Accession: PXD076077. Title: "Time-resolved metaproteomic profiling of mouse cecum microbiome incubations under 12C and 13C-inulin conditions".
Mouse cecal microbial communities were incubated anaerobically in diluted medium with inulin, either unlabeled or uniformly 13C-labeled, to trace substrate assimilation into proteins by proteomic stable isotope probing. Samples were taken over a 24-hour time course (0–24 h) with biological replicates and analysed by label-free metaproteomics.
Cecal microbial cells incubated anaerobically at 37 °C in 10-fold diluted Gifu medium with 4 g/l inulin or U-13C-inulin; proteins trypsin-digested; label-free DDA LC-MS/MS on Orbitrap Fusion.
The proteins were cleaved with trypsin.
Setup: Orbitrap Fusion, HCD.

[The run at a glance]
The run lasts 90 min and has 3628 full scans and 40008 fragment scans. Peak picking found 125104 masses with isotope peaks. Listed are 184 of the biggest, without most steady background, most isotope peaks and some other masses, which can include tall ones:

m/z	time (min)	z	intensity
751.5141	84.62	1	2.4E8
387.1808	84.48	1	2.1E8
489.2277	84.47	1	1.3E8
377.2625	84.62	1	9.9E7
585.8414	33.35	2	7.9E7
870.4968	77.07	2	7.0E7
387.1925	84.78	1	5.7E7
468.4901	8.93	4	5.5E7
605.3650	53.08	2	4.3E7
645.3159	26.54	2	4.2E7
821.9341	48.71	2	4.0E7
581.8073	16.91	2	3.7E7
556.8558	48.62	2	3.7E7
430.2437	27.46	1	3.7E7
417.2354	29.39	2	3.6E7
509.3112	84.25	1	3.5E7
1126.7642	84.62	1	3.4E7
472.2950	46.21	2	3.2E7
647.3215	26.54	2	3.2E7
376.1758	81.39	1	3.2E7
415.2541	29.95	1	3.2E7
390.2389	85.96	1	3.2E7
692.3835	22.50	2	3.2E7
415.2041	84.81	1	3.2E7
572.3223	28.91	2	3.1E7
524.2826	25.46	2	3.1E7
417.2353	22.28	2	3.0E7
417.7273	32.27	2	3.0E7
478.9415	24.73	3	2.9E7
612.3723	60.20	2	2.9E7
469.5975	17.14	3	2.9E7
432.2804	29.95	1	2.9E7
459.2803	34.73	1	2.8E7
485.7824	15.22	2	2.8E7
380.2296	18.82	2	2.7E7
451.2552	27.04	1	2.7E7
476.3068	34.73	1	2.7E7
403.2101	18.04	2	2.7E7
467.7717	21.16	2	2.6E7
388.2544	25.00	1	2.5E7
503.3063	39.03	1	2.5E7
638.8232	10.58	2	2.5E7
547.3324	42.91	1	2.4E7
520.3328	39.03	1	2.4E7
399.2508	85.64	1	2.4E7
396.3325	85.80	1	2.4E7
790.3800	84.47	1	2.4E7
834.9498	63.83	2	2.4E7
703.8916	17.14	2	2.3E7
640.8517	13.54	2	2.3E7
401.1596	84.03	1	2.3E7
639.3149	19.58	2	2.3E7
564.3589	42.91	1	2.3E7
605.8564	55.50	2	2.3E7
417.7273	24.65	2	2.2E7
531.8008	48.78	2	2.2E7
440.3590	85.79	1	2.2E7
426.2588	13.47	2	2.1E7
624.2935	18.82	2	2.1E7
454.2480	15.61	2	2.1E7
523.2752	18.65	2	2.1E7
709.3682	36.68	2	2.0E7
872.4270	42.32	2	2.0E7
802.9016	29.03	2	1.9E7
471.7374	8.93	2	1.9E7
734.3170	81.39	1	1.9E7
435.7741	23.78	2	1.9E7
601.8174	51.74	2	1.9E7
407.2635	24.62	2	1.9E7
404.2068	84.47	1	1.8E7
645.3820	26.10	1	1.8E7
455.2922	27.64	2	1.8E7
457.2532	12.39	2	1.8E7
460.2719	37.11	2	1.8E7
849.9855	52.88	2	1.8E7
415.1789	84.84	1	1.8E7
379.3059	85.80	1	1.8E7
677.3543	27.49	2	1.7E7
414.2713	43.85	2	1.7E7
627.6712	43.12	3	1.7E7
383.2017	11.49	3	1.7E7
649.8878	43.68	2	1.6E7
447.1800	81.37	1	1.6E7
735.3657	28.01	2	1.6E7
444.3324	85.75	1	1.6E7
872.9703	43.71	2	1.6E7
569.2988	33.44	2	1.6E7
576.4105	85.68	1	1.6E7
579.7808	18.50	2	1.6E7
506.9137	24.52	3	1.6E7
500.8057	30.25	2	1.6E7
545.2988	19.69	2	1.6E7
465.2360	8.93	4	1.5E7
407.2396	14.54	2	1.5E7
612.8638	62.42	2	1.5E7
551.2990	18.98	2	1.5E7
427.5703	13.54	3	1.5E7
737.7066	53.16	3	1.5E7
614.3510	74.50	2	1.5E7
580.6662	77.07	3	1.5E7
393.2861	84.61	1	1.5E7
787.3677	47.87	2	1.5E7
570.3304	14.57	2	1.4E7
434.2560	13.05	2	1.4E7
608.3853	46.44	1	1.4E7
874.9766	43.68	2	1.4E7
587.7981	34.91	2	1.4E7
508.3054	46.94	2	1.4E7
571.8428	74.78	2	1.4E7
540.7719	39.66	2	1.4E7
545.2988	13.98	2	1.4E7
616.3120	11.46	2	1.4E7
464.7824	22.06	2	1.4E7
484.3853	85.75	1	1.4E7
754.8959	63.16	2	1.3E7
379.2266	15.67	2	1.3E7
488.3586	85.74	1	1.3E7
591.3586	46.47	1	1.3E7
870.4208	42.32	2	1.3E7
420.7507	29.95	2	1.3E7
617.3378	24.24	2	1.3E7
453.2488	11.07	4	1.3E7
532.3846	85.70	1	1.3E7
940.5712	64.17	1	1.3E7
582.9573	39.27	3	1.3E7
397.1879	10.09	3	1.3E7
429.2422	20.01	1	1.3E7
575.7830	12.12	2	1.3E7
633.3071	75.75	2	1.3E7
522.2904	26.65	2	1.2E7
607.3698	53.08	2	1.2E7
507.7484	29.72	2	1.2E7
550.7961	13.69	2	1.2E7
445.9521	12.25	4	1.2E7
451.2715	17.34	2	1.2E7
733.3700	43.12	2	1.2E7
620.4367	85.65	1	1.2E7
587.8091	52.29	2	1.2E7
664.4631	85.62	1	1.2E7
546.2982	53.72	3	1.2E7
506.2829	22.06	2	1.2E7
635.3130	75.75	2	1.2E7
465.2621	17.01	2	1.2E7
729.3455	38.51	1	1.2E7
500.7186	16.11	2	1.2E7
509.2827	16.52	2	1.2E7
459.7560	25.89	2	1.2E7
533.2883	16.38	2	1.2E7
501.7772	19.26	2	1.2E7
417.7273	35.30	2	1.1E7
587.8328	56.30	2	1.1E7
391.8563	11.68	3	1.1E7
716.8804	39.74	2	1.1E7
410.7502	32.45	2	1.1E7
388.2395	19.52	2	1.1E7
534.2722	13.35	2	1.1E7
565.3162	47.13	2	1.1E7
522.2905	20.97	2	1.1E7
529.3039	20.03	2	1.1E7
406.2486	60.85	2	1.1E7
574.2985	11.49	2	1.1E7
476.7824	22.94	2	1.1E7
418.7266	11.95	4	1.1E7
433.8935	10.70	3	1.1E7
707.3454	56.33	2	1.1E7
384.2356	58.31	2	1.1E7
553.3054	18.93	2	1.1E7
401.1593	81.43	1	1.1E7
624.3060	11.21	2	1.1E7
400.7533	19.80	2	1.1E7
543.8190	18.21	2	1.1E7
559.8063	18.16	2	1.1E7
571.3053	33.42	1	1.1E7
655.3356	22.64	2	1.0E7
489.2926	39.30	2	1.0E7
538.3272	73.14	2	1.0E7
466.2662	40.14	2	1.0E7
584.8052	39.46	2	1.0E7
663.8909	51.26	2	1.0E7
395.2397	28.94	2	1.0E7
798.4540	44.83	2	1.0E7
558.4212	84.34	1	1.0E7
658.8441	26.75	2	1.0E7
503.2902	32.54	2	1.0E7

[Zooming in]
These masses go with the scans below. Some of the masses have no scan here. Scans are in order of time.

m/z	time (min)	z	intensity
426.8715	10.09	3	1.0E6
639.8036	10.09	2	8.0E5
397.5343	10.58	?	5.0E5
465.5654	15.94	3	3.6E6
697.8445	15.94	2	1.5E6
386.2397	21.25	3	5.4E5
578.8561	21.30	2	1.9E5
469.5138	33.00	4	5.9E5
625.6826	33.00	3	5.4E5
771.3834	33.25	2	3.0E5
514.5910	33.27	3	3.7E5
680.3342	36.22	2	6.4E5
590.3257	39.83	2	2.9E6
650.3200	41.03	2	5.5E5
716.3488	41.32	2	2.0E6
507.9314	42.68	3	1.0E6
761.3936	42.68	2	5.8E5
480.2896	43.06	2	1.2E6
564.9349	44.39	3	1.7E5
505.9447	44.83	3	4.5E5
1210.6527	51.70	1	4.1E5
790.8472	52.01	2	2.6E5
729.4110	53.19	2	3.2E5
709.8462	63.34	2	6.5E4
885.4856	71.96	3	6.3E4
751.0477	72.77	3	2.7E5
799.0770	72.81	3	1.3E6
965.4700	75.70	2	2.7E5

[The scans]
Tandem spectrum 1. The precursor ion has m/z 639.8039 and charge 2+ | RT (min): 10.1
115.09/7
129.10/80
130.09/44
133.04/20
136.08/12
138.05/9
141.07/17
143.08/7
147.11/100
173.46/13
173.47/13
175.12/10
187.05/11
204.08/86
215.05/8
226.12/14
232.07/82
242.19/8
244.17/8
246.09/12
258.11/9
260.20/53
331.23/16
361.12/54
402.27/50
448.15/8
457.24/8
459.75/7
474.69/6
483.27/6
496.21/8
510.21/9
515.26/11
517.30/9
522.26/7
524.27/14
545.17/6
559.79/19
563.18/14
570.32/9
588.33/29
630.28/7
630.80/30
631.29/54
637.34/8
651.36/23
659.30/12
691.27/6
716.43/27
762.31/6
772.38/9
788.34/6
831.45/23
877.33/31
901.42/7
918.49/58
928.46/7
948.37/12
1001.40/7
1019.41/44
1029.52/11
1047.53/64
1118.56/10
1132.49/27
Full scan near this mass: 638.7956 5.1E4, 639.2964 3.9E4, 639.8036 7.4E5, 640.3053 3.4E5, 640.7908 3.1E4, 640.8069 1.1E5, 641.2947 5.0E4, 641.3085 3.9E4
First choice: C[+57.0215]AESDKADAALK
Confidence in the match: 99%
Marked peaks:
internal-AA-CO 115.09
y1-H2O 129.10
y1-NH3 130.09
a1 133.04
internal-AA 143.08
y1 147.11
a2 204.08
b2 232.07
y2-H2O 242.19
internal-ADA 258.11
y2 260.20
y3 331.23
b3 361.12
y4 402.27
b4 448.15
y9++ 459.75
b9++ 474.69
b10++ 510.21
y10-H2O++ 515.26
y5 517.30
y10++ 524.27
b5-H2O 545.17
y11++ 559.79
b5 563.18
y6-H2O 570.32
y6 588.33
precursor-H2O++ 630.80
precursor-NH3++ 631.29
b6 691.27
y7 716.43
b7 762.31
y8 831.45
b8 877.33
y9 918.49
b9 948.37
b10-H2O 1001.40
b10 1019.41
y10-H2O 1029.52
y10 1047.53
y11 1118.56
b11 1132.49

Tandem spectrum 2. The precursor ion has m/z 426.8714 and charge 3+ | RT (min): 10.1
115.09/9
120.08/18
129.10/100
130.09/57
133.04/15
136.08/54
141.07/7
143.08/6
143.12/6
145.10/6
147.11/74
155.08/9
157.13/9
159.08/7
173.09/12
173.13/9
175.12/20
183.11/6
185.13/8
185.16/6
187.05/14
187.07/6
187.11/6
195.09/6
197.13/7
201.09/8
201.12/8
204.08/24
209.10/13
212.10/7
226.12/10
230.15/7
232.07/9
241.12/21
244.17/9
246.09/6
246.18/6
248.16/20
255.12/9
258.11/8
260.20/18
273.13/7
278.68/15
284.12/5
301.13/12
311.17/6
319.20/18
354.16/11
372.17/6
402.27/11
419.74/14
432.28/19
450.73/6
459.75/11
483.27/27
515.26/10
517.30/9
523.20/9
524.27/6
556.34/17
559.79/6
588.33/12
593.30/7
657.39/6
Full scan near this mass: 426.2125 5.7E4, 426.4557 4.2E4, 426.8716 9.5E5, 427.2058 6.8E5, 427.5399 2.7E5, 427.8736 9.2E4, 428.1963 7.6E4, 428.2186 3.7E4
The same neutral mass as scan 1, at another charge and at about the same time. The peaks in common include that scan's y1, y2, y4, y5, y6, y9++, y10++ and y11++.
First choice: C[+57.0215]AESDKADAALK
Confidence in the match: 99%
Marked peaks:
y1-H2O 129.10
y1-NH3 130.09
a1 133.04
y1 147.11
a2 204.08
b2 232.07
internal-ADA 258.11
y2 260.20
y4 402.27
y9++ 459.75
y10-H2O++ 515.26
y5 517.30
y10++ 524.27
y11++ 559.79
y6 588.33

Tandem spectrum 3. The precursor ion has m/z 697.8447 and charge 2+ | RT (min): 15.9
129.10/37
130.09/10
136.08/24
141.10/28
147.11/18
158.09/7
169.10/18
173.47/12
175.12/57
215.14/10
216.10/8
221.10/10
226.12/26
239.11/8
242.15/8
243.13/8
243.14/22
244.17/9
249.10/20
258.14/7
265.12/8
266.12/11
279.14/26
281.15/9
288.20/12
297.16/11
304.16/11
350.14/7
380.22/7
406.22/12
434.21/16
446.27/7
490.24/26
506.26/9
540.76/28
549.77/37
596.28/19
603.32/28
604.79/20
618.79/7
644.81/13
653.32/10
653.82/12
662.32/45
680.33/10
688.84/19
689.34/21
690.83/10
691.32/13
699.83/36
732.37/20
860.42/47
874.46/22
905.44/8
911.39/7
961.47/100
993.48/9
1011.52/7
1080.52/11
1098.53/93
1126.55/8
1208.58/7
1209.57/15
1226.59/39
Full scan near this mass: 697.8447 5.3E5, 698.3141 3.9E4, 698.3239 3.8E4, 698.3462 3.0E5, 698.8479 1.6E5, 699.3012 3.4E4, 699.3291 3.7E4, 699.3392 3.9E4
First choice: APQHTQEIWER
Confidence in the match: 99%
Marked peaks:
a2 141.10
y1-NH3 158.09
b2 169.10
y1 175.12
internal-EI-CO 215.14
internal-HT-H2O 221.10
internal-PQ 226.12
internal-HT 239.11
internal-EI 243.13
internal-QH 266.12
b3-H2O 279.14
b3 297.16
y2 304.16
a4 406.22
b4 434.21
y3 490.24
y8-H2O++ 540.76
y8++ 549.77
y4 603.32
y9-H2O++ 604.79
y10-H2O++ 653.32
y10-H2O++ M+1 653.82
y10++ 662.32
precursor-H2O++ 688.84
precursor-H2O++ M+1 689.34
y5 732.37
y6 860.42
b8 905.44
y7 961.47
y8-H2O 1080.52
y8 1098.53
y9-H2O 1208.58
y9-NH3 1209.57
y9 1226.59

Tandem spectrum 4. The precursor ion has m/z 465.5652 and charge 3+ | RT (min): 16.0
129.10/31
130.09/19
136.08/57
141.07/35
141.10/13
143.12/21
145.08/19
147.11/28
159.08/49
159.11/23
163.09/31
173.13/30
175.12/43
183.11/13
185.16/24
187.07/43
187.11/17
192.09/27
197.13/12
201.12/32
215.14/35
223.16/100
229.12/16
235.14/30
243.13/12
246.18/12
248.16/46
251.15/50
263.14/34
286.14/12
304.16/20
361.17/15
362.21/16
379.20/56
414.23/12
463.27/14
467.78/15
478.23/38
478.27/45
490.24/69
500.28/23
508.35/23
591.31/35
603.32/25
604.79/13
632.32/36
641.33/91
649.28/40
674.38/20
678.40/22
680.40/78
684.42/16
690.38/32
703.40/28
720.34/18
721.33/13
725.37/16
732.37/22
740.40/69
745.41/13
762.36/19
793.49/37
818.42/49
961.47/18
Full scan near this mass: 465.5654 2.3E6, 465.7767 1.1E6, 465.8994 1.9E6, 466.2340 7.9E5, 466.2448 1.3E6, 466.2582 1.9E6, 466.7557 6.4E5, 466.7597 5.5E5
Same neutral mass as scan 3, in a different charge state and at about the same time. Recurring here: that scan's y1, y2, y3, y4, y5 and y7.
First choice: APQHTQEIWER
Confidence in the match: 90%
Marked peaks:
a2 141.10
y1 175.12
y2 304.16
y3 490.24
y4 603.32
y9-H2O++ 604.79
y5 732.37
y7 961.47

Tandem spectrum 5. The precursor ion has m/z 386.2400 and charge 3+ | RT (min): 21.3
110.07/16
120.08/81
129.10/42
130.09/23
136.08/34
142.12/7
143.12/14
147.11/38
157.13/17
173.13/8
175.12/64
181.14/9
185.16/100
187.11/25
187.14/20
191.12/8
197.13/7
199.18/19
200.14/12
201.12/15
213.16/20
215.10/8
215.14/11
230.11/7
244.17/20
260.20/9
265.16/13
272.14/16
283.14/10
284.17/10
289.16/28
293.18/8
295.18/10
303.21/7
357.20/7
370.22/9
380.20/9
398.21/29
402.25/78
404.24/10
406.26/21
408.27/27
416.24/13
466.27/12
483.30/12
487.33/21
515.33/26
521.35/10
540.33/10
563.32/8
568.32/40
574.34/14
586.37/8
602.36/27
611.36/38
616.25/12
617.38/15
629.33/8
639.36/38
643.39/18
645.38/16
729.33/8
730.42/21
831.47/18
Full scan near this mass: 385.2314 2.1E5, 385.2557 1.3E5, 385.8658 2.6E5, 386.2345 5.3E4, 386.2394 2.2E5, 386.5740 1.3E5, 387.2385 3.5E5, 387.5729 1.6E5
First choice: LVLTQDAIKR
Confidence in the match: 99%
Marked peaks:
y1 175.12
a2 185.16
y3-NH3++ 200.14
b2 213.16
y2 303.21
y6-NH3++ 357.20
y7++ 416.24
y4 487.33
y5 602.36
y6 730.42
y7 831.47

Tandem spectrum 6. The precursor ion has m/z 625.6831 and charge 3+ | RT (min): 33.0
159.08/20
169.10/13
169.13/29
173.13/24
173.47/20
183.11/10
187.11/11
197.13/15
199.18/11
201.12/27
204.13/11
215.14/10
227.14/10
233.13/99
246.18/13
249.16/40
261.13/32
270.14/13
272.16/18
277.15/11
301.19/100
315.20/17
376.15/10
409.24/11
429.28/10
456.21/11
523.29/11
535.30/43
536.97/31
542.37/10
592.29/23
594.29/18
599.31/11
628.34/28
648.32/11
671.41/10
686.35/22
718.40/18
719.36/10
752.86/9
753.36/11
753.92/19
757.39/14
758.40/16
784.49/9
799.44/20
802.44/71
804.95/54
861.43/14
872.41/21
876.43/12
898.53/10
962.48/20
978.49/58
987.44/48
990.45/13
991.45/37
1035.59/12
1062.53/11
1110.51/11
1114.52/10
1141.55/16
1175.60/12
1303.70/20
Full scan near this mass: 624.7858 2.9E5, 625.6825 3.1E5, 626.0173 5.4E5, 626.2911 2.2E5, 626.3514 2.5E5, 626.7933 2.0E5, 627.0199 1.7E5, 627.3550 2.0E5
First choice: SAIPAGTEIHNIELKPGK
Confidence in the match: 99%
Marked peaks:
b2 159.08
y2-NH3 187.11
y2 204.13
b3 272.16
y3 301.19
y4 429.28
internal-PAGTE 456.21
y15+++ 535.30
y5 542.37
y6 671.41
y13++ 718.40
y14++ 753.92
y7 784.49
y15++ 802.44
y8 898.53
y9 1035.59

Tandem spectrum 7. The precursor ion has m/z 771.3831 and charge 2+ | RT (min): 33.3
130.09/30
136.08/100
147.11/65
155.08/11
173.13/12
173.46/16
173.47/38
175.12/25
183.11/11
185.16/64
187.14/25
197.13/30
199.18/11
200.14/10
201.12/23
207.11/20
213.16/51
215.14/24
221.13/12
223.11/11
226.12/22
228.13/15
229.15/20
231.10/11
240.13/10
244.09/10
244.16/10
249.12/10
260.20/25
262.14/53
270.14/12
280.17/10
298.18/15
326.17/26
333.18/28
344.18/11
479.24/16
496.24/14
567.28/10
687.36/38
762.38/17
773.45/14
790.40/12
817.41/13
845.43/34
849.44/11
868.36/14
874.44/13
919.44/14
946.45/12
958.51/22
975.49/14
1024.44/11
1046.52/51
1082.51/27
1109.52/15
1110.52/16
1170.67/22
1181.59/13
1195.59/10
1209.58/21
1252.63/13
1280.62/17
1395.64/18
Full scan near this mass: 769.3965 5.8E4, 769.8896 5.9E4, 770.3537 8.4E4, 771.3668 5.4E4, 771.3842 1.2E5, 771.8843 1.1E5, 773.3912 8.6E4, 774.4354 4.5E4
First choice: RPGFSESLTAYADK
Confidence in the match: 90%
Marked peaks:
y1-NH3 130.09
imm Y 136.08
y1 147.11
y2 262.14
y3 333.18
b9-H2O++ 479.24
y4 496.24
y5 567.28
precursor-H2O++ 762.38
b8 874.44
b9 975.49
b10 1046.52
a11 1181.59
b11 1209.58
a12 1252.63
b12 1280.62
b13 1395.64

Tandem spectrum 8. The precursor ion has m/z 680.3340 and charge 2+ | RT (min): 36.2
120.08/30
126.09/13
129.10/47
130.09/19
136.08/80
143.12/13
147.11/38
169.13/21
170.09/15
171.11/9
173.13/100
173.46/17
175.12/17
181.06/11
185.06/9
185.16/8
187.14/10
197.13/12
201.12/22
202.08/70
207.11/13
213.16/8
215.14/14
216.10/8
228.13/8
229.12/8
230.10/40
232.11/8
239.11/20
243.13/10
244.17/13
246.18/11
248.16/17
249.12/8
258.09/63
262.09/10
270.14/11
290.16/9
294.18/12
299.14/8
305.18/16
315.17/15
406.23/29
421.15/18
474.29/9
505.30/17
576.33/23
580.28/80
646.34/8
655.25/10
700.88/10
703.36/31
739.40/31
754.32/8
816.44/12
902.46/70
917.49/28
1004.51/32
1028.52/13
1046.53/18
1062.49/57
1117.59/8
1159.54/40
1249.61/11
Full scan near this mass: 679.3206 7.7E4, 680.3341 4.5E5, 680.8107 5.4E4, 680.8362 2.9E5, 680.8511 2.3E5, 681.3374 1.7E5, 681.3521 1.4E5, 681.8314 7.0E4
First choice: SLPC[+57.0215]YYAVTGTK
Confidence in the match: 99%
Marked peaks:
y1-H2O 129.10
y1-NH3 130.09
imm Y 136.08
internal-AV-CO 143.12
y1 147.11
internal-AV 171.11
a2 173.13
b2 201.12
internal-PC[+57.0215]-CO 230.10
y2 248.16
internal-PC[+57.0215] 258.09
y3 305.18
y4 406.23
internal-PC[+57.0215]Y 421.15
y5 505.30
y6 576.33
y10++ 580.28
internal-PC[+57.0215]YYA 655.25
y7 739.40
internal-PC[+57.0215]YYAV 754.32
y8 902.46
y9 1062.49
y10 1159.54

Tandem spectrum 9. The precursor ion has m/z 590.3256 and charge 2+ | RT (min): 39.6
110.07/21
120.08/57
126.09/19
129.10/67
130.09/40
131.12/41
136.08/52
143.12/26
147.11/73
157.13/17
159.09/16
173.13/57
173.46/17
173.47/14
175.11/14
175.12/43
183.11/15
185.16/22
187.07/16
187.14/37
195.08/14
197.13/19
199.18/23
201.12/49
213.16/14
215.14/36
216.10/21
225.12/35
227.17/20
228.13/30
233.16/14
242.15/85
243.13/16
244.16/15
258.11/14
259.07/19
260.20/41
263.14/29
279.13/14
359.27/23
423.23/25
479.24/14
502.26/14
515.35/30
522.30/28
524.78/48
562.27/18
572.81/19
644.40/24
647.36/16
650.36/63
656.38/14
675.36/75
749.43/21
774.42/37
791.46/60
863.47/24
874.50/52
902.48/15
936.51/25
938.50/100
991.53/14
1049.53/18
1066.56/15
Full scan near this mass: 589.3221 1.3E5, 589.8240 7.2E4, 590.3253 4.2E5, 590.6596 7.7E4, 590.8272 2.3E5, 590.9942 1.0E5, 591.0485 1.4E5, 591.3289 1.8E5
First choice: IQM[+15.9949]FEGVVIK
Confidence in the match: 99%
Marked peaks:
imm F 120.08
y1-H2O 129.10
y1-NH3 130.09
y1 147.11
b2-NH3 225.12
b2 242.15
y2 260.20
y3 359.27
y5 515.35
y9-H2O++ 524.78
y6 644.40
y7 791.46
y8-CH4SO 874.50
y8 938.50
y9-NH3 1049.53
y9 1066.56

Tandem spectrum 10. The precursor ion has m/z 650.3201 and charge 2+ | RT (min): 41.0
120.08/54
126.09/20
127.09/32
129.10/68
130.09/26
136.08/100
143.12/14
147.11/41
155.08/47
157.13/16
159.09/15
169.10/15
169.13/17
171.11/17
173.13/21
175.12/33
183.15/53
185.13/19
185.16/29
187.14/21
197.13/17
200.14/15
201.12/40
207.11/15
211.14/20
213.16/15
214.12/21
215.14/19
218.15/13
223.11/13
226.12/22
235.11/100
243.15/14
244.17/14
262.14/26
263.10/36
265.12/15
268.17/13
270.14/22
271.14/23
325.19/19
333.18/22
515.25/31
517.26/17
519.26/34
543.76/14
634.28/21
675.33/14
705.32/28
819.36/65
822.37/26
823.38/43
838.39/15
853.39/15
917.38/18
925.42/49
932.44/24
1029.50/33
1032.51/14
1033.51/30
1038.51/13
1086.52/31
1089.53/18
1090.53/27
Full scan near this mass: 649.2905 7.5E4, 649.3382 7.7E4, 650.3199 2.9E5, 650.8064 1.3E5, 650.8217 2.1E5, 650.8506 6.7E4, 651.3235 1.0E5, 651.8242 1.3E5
First choice: GGVGPINADWADK
Confidence in the match: 99%
Marked peaks:
y1-H2O 129.10
y1-NH3 130.09
y1 147.11
imm W 159.09
b3 214.12
a4 243.15
y2 262.14
internal-GPI 268.17
b4 271.14
internal-PIN 325.19
y3 333.18
y9++ 515.25
y4 519.26
y10++ 543.76
y5 634.28
y6 705.32
y7 819.36
y8 932.44
y9 1029.50
b11 1038.51
y10 1086.52

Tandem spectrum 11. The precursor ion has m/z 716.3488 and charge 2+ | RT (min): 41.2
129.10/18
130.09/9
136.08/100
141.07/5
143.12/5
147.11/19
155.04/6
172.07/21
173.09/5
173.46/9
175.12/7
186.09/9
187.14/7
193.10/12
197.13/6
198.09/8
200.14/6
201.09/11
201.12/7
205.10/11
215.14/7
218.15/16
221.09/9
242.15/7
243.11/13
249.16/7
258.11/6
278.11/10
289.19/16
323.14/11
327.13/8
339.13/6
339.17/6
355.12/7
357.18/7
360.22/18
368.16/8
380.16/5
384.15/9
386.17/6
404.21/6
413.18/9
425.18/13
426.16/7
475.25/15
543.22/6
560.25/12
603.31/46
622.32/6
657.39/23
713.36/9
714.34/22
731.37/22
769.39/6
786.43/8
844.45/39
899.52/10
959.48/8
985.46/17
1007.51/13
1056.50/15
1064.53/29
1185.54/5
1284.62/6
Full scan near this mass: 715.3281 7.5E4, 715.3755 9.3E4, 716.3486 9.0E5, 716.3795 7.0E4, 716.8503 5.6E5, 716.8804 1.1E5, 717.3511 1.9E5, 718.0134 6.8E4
First choice: FGYGYLQGADAAAK
Confidence in the match: 99%
Marked peaks:
y1-H2O 129.10
y1-NH3 130.09
imm Y 136.08
y1 147.11
internal-QG 186.09
internal-GY-CO 193.10
y2-H2O 200.14
y2-NH3 201.12
b2 205.10
y2 218.15
internal-GY 221.09
internal-LQ 242.15
internal-ADA 258.11
internal-GYG 278.11
y3 289.19
y4 360.22
b3 368.16
internal-YGY 384.15
b4 425.18
y5 475.25
y7 603.31
y8-H2O 713.36
y8-NH3 714.34
y8 731.37
y9 844.45
y10 1007.51
y11 1064.53
y13 1284.62

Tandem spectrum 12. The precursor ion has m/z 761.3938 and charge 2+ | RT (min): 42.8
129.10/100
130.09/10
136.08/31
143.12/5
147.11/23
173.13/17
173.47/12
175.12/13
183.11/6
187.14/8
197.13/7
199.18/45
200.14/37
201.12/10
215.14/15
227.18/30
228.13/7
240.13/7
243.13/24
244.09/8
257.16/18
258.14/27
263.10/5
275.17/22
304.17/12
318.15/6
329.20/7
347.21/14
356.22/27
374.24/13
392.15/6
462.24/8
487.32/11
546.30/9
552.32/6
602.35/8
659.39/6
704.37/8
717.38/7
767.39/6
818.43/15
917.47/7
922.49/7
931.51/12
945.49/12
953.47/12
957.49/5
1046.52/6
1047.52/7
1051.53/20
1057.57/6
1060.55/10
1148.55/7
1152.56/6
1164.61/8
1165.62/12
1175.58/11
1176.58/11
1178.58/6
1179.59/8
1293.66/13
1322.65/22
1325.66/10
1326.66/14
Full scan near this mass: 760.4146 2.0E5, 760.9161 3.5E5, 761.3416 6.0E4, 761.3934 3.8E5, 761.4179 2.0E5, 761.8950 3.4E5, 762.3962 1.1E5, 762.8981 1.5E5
First choice: AKFDELTDDLVQK
Confidence in the match: 99%
Marked peaks:
y1-H2O 129.10
y1-NH3 130.09
y1 147.11
b2-NH3 183.11
b2 200.14
y2-H2O 257.16
y2-NH3 258.14
y2 275.17
b3-H2O 329.20
b3 347.21
y3 374.24
internal-FDE 392.15
b4 462.24
y4 487.32
y5 602.35
y6 717.38
y7 818.43
y8 931.51
y9 1060.55
b10 1148.55
y10 1175.58
y10 M+1 1176.58
y11 1322.65

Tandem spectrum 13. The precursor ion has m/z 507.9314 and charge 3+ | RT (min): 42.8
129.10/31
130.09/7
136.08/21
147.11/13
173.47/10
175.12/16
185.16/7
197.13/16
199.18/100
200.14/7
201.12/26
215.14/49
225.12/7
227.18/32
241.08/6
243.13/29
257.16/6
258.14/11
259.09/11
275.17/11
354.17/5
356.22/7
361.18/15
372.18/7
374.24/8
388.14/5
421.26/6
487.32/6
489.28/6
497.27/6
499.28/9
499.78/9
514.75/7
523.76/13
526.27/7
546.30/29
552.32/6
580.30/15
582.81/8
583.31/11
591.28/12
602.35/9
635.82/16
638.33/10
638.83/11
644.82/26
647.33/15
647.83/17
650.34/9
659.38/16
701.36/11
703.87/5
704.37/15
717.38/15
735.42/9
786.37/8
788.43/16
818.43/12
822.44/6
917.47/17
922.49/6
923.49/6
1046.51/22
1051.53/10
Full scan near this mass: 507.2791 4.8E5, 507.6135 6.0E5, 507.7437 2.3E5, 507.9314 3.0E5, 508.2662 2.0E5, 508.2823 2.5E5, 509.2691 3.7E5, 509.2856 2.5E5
The same neutral mass as scan 12, in a different charge state and at about the same time. Shared peaks include scan 12's b2, y1, y2, y3, y4, y5, y6 and y7.
First choice: AKFDELTDDLVQK
Confidence in the match: 90%
Marked peaks:
y1-H2O 129.10
y1-NH3 130.09
y1 147.11
b2 200.14
y2-H2O 257.16
y2-NH3 258.14
y2 275.17
y3 374.24
y4 487.32
b5 591.28
y5 602.35
b6 704.37
y6 717.38
y7 818.43

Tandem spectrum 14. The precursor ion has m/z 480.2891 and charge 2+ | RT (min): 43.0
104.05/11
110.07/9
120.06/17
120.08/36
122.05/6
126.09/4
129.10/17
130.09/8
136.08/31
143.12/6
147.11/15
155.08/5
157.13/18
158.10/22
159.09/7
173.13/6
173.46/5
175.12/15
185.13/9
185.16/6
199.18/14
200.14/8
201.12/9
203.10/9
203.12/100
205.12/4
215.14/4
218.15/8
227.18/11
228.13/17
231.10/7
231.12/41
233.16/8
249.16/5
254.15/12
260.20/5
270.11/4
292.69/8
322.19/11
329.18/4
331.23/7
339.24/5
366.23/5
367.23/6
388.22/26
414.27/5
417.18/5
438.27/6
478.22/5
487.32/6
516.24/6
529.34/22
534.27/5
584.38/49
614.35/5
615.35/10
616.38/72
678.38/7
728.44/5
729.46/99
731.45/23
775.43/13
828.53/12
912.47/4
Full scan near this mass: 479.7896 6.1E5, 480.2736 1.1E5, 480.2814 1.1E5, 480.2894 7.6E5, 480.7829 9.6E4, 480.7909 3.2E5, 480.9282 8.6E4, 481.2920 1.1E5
First choice: MVISGALLR
Confidence in the match: 99%
Marked peaks:
imm M 104.05
y1 175.12
a2 203.12
b2 231.12
internal-ISGA 329.18
y5 529.34
y6 616.38
y7 729.46
y8 828.53

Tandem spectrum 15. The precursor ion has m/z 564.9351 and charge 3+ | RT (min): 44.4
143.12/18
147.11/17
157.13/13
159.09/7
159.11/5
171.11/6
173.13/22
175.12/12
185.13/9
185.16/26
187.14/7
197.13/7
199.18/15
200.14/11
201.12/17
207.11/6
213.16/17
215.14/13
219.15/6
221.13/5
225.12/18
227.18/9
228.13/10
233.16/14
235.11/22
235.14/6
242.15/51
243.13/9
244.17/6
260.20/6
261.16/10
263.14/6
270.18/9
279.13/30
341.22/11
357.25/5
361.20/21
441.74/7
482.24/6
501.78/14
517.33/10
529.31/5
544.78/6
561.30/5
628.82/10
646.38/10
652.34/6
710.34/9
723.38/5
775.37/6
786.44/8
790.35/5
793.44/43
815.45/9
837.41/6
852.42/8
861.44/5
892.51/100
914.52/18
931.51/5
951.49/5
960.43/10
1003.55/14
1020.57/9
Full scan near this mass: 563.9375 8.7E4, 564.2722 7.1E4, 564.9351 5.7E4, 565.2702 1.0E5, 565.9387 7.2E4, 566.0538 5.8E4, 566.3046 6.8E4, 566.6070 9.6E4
First choice: LSFFTHSYPHDWR
Confidence in the match: 90%
Marked peaks:
imm W 159.09
a2 173.13
y1 175.12
b2 201.12
y2 361.20
y5 710.34
y12++ 790.35
y7 960.43
Probable second peptide in the scan: DGFNPAHVEAGLYGSR (3+, m/z 563.94): y4 482.24, y6 652.34, y7 723.38, y8 852.42, y9 951.49

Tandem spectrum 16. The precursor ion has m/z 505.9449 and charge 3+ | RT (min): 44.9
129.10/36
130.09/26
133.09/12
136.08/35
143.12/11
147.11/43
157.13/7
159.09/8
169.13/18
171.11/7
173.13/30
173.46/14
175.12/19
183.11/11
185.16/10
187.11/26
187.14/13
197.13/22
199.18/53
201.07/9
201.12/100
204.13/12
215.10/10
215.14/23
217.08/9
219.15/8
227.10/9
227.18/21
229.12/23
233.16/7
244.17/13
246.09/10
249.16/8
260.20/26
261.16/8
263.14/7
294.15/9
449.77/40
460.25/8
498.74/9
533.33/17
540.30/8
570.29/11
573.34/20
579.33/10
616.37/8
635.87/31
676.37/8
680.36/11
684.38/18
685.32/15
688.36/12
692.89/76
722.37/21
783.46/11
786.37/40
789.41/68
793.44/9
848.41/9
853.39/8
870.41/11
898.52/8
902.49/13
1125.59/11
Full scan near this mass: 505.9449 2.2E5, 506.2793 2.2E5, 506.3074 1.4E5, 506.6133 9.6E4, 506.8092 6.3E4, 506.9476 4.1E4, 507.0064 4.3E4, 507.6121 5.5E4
First choice: MNLRPEEISSVIK
Confidence in the match: 99%
Marked peaks:
y1-H2O 129.10
y1-NH3 130.09
y1 147.11
y4-NH3++ 215.14
b2 246.09
y2 260.20
y5 533.33
y10++ 579.33
y11++ 635.87
y12-NH3++ 684.38
y12++ 692.89
b7-NH3 853.39
b7 870.41

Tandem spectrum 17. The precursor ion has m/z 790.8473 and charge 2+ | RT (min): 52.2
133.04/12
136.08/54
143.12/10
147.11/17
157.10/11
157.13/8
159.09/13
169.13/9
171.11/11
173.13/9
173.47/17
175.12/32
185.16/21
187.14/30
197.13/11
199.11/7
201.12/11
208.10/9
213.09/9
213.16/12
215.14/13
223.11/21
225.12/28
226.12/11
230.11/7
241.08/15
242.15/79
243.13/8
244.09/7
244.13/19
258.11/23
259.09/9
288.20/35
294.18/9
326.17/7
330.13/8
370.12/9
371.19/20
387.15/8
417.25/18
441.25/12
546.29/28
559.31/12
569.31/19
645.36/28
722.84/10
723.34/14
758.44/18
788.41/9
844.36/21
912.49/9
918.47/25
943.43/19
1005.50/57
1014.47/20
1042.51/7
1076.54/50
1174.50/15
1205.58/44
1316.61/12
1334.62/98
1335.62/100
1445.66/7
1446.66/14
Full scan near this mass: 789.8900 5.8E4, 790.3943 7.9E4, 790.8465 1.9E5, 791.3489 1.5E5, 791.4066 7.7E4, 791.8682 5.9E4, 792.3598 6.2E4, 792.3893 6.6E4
First choice: GVSYC[+57.0215]AVC[+57.0215]DGAFFK
Confidence in the match: 99%
Marked peaks:
imm C(cam) 133.04
imm Y 136.08
y1 147.11
b2 157.10
b3-H2O 226.12
b3 244.13
y2 294.18
y3 441.25
y5 569.31
y7 844.36
y8 943.43
y9 1014.47
y10 1174.50

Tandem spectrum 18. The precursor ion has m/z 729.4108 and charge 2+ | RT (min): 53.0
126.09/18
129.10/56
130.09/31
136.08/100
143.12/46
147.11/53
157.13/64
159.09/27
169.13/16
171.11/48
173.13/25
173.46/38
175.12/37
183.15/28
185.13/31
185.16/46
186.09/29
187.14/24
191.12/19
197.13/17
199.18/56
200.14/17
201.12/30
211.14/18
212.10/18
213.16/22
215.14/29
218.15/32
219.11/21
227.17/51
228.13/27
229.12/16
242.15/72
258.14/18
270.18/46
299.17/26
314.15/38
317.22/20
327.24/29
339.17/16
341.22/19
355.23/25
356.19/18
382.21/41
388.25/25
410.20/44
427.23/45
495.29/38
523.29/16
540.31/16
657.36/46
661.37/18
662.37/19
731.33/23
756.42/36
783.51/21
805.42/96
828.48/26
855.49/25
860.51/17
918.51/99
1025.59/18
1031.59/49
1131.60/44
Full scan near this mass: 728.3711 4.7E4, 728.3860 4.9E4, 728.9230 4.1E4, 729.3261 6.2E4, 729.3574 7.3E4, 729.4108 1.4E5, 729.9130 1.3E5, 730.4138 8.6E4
First choice: LGANAILGVSLAC[+57.0215]AK
Confidence in the match: 99%
Marked peaks:
y1-H2O 129.10
y1-NH3 130.09
a2 143.12
y1 147.11
b2 171.11
y2-H2O 200.14
y2-NH3 201.12
y2 218.15
b3 242.15
internal-LGV 270.18
internal-NAI 299.17
internal-GANA 314.15
b4-NH3 339.17
internal-AILG 355.23
b4 356.19
b5-NH3 410.20
b5 427.23
b6-NH3 523.29
b6 540.31
y8 805.42
y9 918.51
y10 1031.59

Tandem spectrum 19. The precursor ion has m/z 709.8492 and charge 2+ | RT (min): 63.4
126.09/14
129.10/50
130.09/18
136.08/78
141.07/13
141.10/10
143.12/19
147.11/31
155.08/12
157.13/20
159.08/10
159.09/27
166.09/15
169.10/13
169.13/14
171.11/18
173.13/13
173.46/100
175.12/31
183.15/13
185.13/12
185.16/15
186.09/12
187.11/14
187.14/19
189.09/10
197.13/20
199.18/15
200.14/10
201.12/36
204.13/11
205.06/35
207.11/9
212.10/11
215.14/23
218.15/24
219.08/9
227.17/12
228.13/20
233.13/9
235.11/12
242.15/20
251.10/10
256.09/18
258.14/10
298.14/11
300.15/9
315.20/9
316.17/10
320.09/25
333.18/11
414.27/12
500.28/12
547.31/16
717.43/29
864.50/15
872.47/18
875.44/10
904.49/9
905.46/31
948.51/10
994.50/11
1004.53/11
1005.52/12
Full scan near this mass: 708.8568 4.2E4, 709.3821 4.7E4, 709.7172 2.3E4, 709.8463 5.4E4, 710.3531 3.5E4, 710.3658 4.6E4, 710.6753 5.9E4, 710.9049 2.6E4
First choice: M[+15.9949]GDYAFPAFALAK with an M+1 precursor
Confidence in the match: 99%
Marked peaks:
y1-H2O 129.10
y1-NH3 130.09
imm Y 136.08
b2-CH4SO 141.07
y1 147.11
y2-H2O 200.14
y2-NH3 201.12
b2 205.06
y2 218.15
b3-CH4SO 256.09
internal-AFP 316.17
b3 320.09
internal-PAFAL 500.28
y7 717.43
y8 864.50

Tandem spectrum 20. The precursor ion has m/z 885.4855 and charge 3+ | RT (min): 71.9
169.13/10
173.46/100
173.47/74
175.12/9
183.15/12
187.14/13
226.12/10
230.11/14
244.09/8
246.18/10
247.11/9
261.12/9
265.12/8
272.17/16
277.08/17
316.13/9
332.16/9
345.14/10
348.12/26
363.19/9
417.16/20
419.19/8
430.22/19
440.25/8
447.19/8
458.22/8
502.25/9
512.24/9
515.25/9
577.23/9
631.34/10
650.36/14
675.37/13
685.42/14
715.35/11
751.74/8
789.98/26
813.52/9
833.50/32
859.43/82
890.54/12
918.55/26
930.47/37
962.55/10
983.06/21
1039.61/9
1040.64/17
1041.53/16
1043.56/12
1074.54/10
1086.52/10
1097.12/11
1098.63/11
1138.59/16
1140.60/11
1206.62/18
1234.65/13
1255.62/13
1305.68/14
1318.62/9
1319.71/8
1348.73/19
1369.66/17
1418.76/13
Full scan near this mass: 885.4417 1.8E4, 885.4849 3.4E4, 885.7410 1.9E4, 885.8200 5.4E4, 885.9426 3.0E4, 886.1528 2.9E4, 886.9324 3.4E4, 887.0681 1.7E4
First choice: MTTQDLEGISPQSLINIKPVTAAVK
Confidence in the match: 90%
Marked peaks:
y2 246.18
b3-H2O 316.13
b5 577.23
y7 685.42
y15++ 789.98
y8 813.52
y16++ 833.50
y18++ 918.55
y19++ 983.06
y20++ 1039.61
y10 1040.64
y21++ 1097.12

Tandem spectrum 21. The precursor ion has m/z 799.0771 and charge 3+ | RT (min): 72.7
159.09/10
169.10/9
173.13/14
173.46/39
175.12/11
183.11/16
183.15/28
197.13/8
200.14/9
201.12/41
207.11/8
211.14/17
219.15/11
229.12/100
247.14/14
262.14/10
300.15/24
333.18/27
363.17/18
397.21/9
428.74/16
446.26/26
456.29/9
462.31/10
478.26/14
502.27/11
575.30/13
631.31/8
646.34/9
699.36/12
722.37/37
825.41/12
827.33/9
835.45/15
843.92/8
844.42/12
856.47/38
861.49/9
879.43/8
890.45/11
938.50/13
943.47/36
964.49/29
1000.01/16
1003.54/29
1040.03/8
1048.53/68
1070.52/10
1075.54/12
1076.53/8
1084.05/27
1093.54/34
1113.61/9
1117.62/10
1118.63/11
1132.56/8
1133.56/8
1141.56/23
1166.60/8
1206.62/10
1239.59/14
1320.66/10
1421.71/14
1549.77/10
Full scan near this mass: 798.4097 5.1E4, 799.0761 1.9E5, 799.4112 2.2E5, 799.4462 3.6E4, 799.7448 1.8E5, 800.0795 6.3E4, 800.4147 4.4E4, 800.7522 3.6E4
First choice: SISVQNPTSSAGYVFPIAELGEK with an M+1 precursor
Confidence in the match: 85%
Marked peaks:
a2 173.13
b2-H2O 183.11
b2 201.12
internal-ELG 300.15
y3 333.18
y8++ 428.74
y4 446.26
y9++ 502.27
y5 575.30
y6 646.34
y8 856.47
y9 1003.54

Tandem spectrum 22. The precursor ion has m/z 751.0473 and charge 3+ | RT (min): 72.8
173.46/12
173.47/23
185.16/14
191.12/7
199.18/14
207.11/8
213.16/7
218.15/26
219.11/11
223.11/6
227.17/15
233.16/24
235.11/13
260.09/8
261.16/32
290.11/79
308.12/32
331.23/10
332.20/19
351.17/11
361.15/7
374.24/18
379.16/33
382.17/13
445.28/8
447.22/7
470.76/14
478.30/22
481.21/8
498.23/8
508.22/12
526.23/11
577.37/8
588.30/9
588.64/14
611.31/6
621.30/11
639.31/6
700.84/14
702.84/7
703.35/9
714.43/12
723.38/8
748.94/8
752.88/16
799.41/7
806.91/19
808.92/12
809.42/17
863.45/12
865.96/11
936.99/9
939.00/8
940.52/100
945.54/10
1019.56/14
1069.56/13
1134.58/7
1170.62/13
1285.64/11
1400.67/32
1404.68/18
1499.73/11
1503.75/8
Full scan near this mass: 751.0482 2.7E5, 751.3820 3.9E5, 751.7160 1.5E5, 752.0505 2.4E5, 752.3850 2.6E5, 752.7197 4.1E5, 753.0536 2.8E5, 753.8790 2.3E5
First choice: GSYAFLLVDDTEPEHVFIAK
Confidence in the match: 99%
Marked peaks:
internal-LV-CO 185.16
internal-AF-CO 191.12
internal-LL-CO 199.18
internal-YA-CO 207.11
internal-LV 213.16
y2 218.15
internal-AF 219.11
internal-LL 227.17
internal-FL-CO 233.16
internal-YA 235.11
internal-FL 261.16
b3-H2O 290.11
b3 308.12
y3 331.23
internal-AFL 332.20
a4 351.17
b4-H2O 361.15
internal-FLL 374.24
b4 379.16
internal-YAF 382.17
internal-AFLL 445.28
y8++ 470.76
y4 478.30
a5 498.23
b5-H2O 508.22
b5 526.23
y5 577.37
b6-H2O 621.30
b6 639.31
y12++ 700.84
y6 714.43
internal-PEHVFI 723.38
y14++ 806.91
y15++ 863.45
y16++ 936.99
y8 940.52
y9 1069.56
y10 1170.62
y11 1285.64
y12 1400.67
y13 1499.73

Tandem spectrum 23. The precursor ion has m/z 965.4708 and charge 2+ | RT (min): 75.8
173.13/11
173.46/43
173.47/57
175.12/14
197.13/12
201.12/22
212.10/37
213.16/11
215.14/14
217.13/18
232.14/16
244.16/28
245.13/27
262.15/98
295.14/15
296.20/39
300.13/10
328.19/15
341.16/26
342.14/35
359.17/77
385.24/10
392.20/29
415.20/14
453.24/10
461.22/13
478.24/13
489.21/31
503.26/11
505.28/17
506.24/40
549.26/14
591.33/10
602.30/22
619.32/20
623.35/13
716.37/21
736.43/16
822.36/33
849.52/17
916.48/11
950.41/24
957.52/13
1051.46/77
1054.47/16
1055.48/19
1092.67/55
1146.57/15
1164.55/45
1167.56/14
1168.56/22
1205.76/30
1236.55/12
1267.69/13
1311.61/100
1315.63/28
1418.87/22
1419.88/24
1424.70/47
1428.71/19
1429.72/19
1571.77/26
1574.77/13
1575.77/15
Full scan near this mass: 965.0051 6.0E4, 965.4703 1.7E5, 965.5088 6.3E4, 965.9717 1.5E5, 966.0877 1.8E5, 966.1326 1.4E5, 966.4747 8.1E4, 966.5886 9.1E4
First choice: NPFFIFLTQSGETADSR
Confidence in the match: 99%
Marked peaks:
y1 175.12
internal-LT-H2O 197.13
b2 212.10
internal-LT 215.14
internal-PF-CO 217.13
internal-PF 245.13
y2 262.15
internal-FF 295.14
b3-H2O 341.16
b3-NH3 342.14
b3 359.17
internal-PFF 392.20
a4 478.24
b4-NH3 489.21
internal-PFFI 505.28
b4 506.24
y5 549.26
a5 591.33
b5-NH3 602.30
b5 619.32
y8 822.36
y9 950.41
y10 1051.46
y11 1164.55
y12 1311.61
y13 1424.70
y14 1571.77
Probable second peptide in the scan: VTIAQGGVLPNIQAVLLPK (2+, m/z 966.09): b2 201.12, y2 244.16, b4 385.24, y10 1092.67, y11 1205.76, y14 1418.87

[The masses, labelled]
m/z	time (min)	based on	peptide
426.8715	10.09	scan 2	C[+57.0215]AESDKADAALK
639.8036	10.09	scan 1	C[+57.0215]AESDKADAALK
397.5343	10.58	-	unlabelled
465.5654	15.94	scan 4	APQHTQEIWER
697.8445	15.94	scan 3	APQHTQEIWER
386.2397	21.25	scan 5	LVLTQDAIKR
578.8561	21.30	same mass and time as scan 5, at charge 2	LVLTQDAIKR
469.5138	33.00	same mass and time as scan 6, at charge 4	SAIPAGTEIHNIELKPGK
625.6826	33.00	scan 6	SAIPAGTEIHNIELKPGK
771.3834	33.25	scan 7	RPGFSESLTAYADK
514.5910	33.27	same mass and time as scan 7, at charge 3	RPGFSESLTAYADK
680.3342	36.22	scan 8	SLPC[+57.0215]YYAVTGTK
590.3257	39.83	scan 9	IQM[+15.9949]FEGVVIK
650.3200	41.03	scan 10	GGVGPINADWADK
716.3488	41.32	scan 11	FGYGYLQGADAAAK
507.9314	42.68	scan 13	AKFDELTDDLVQK
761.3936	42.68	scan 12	AKFDELTDDLVQK
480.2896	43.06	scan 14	MVISGALLR
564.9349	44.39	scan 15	LSFFTHSYPHDWR
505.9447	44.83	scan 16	MNLRPEEISSVIK
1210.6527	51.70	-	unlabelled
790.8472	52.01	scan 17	GVSYC[+57.0215]AVC[+57.0215]DGAFFK
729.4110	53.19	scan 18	LGANAILGVSLAC[+57.0215]AK
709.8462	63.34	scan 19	M[+15.9949]GDYAFPAFALAK with an M+1 precursor
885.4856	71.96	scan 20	MTTQDLEGISPQSLINIKPVTAAVK
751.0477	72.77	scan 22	GSYAFLLVDDTEPEHVFIAK
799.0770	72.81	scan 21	SISVQNPTSSAGYVFPIAELGEK with an M+1 precursor
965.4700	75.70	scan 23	NPFFIFLTQSGETADSR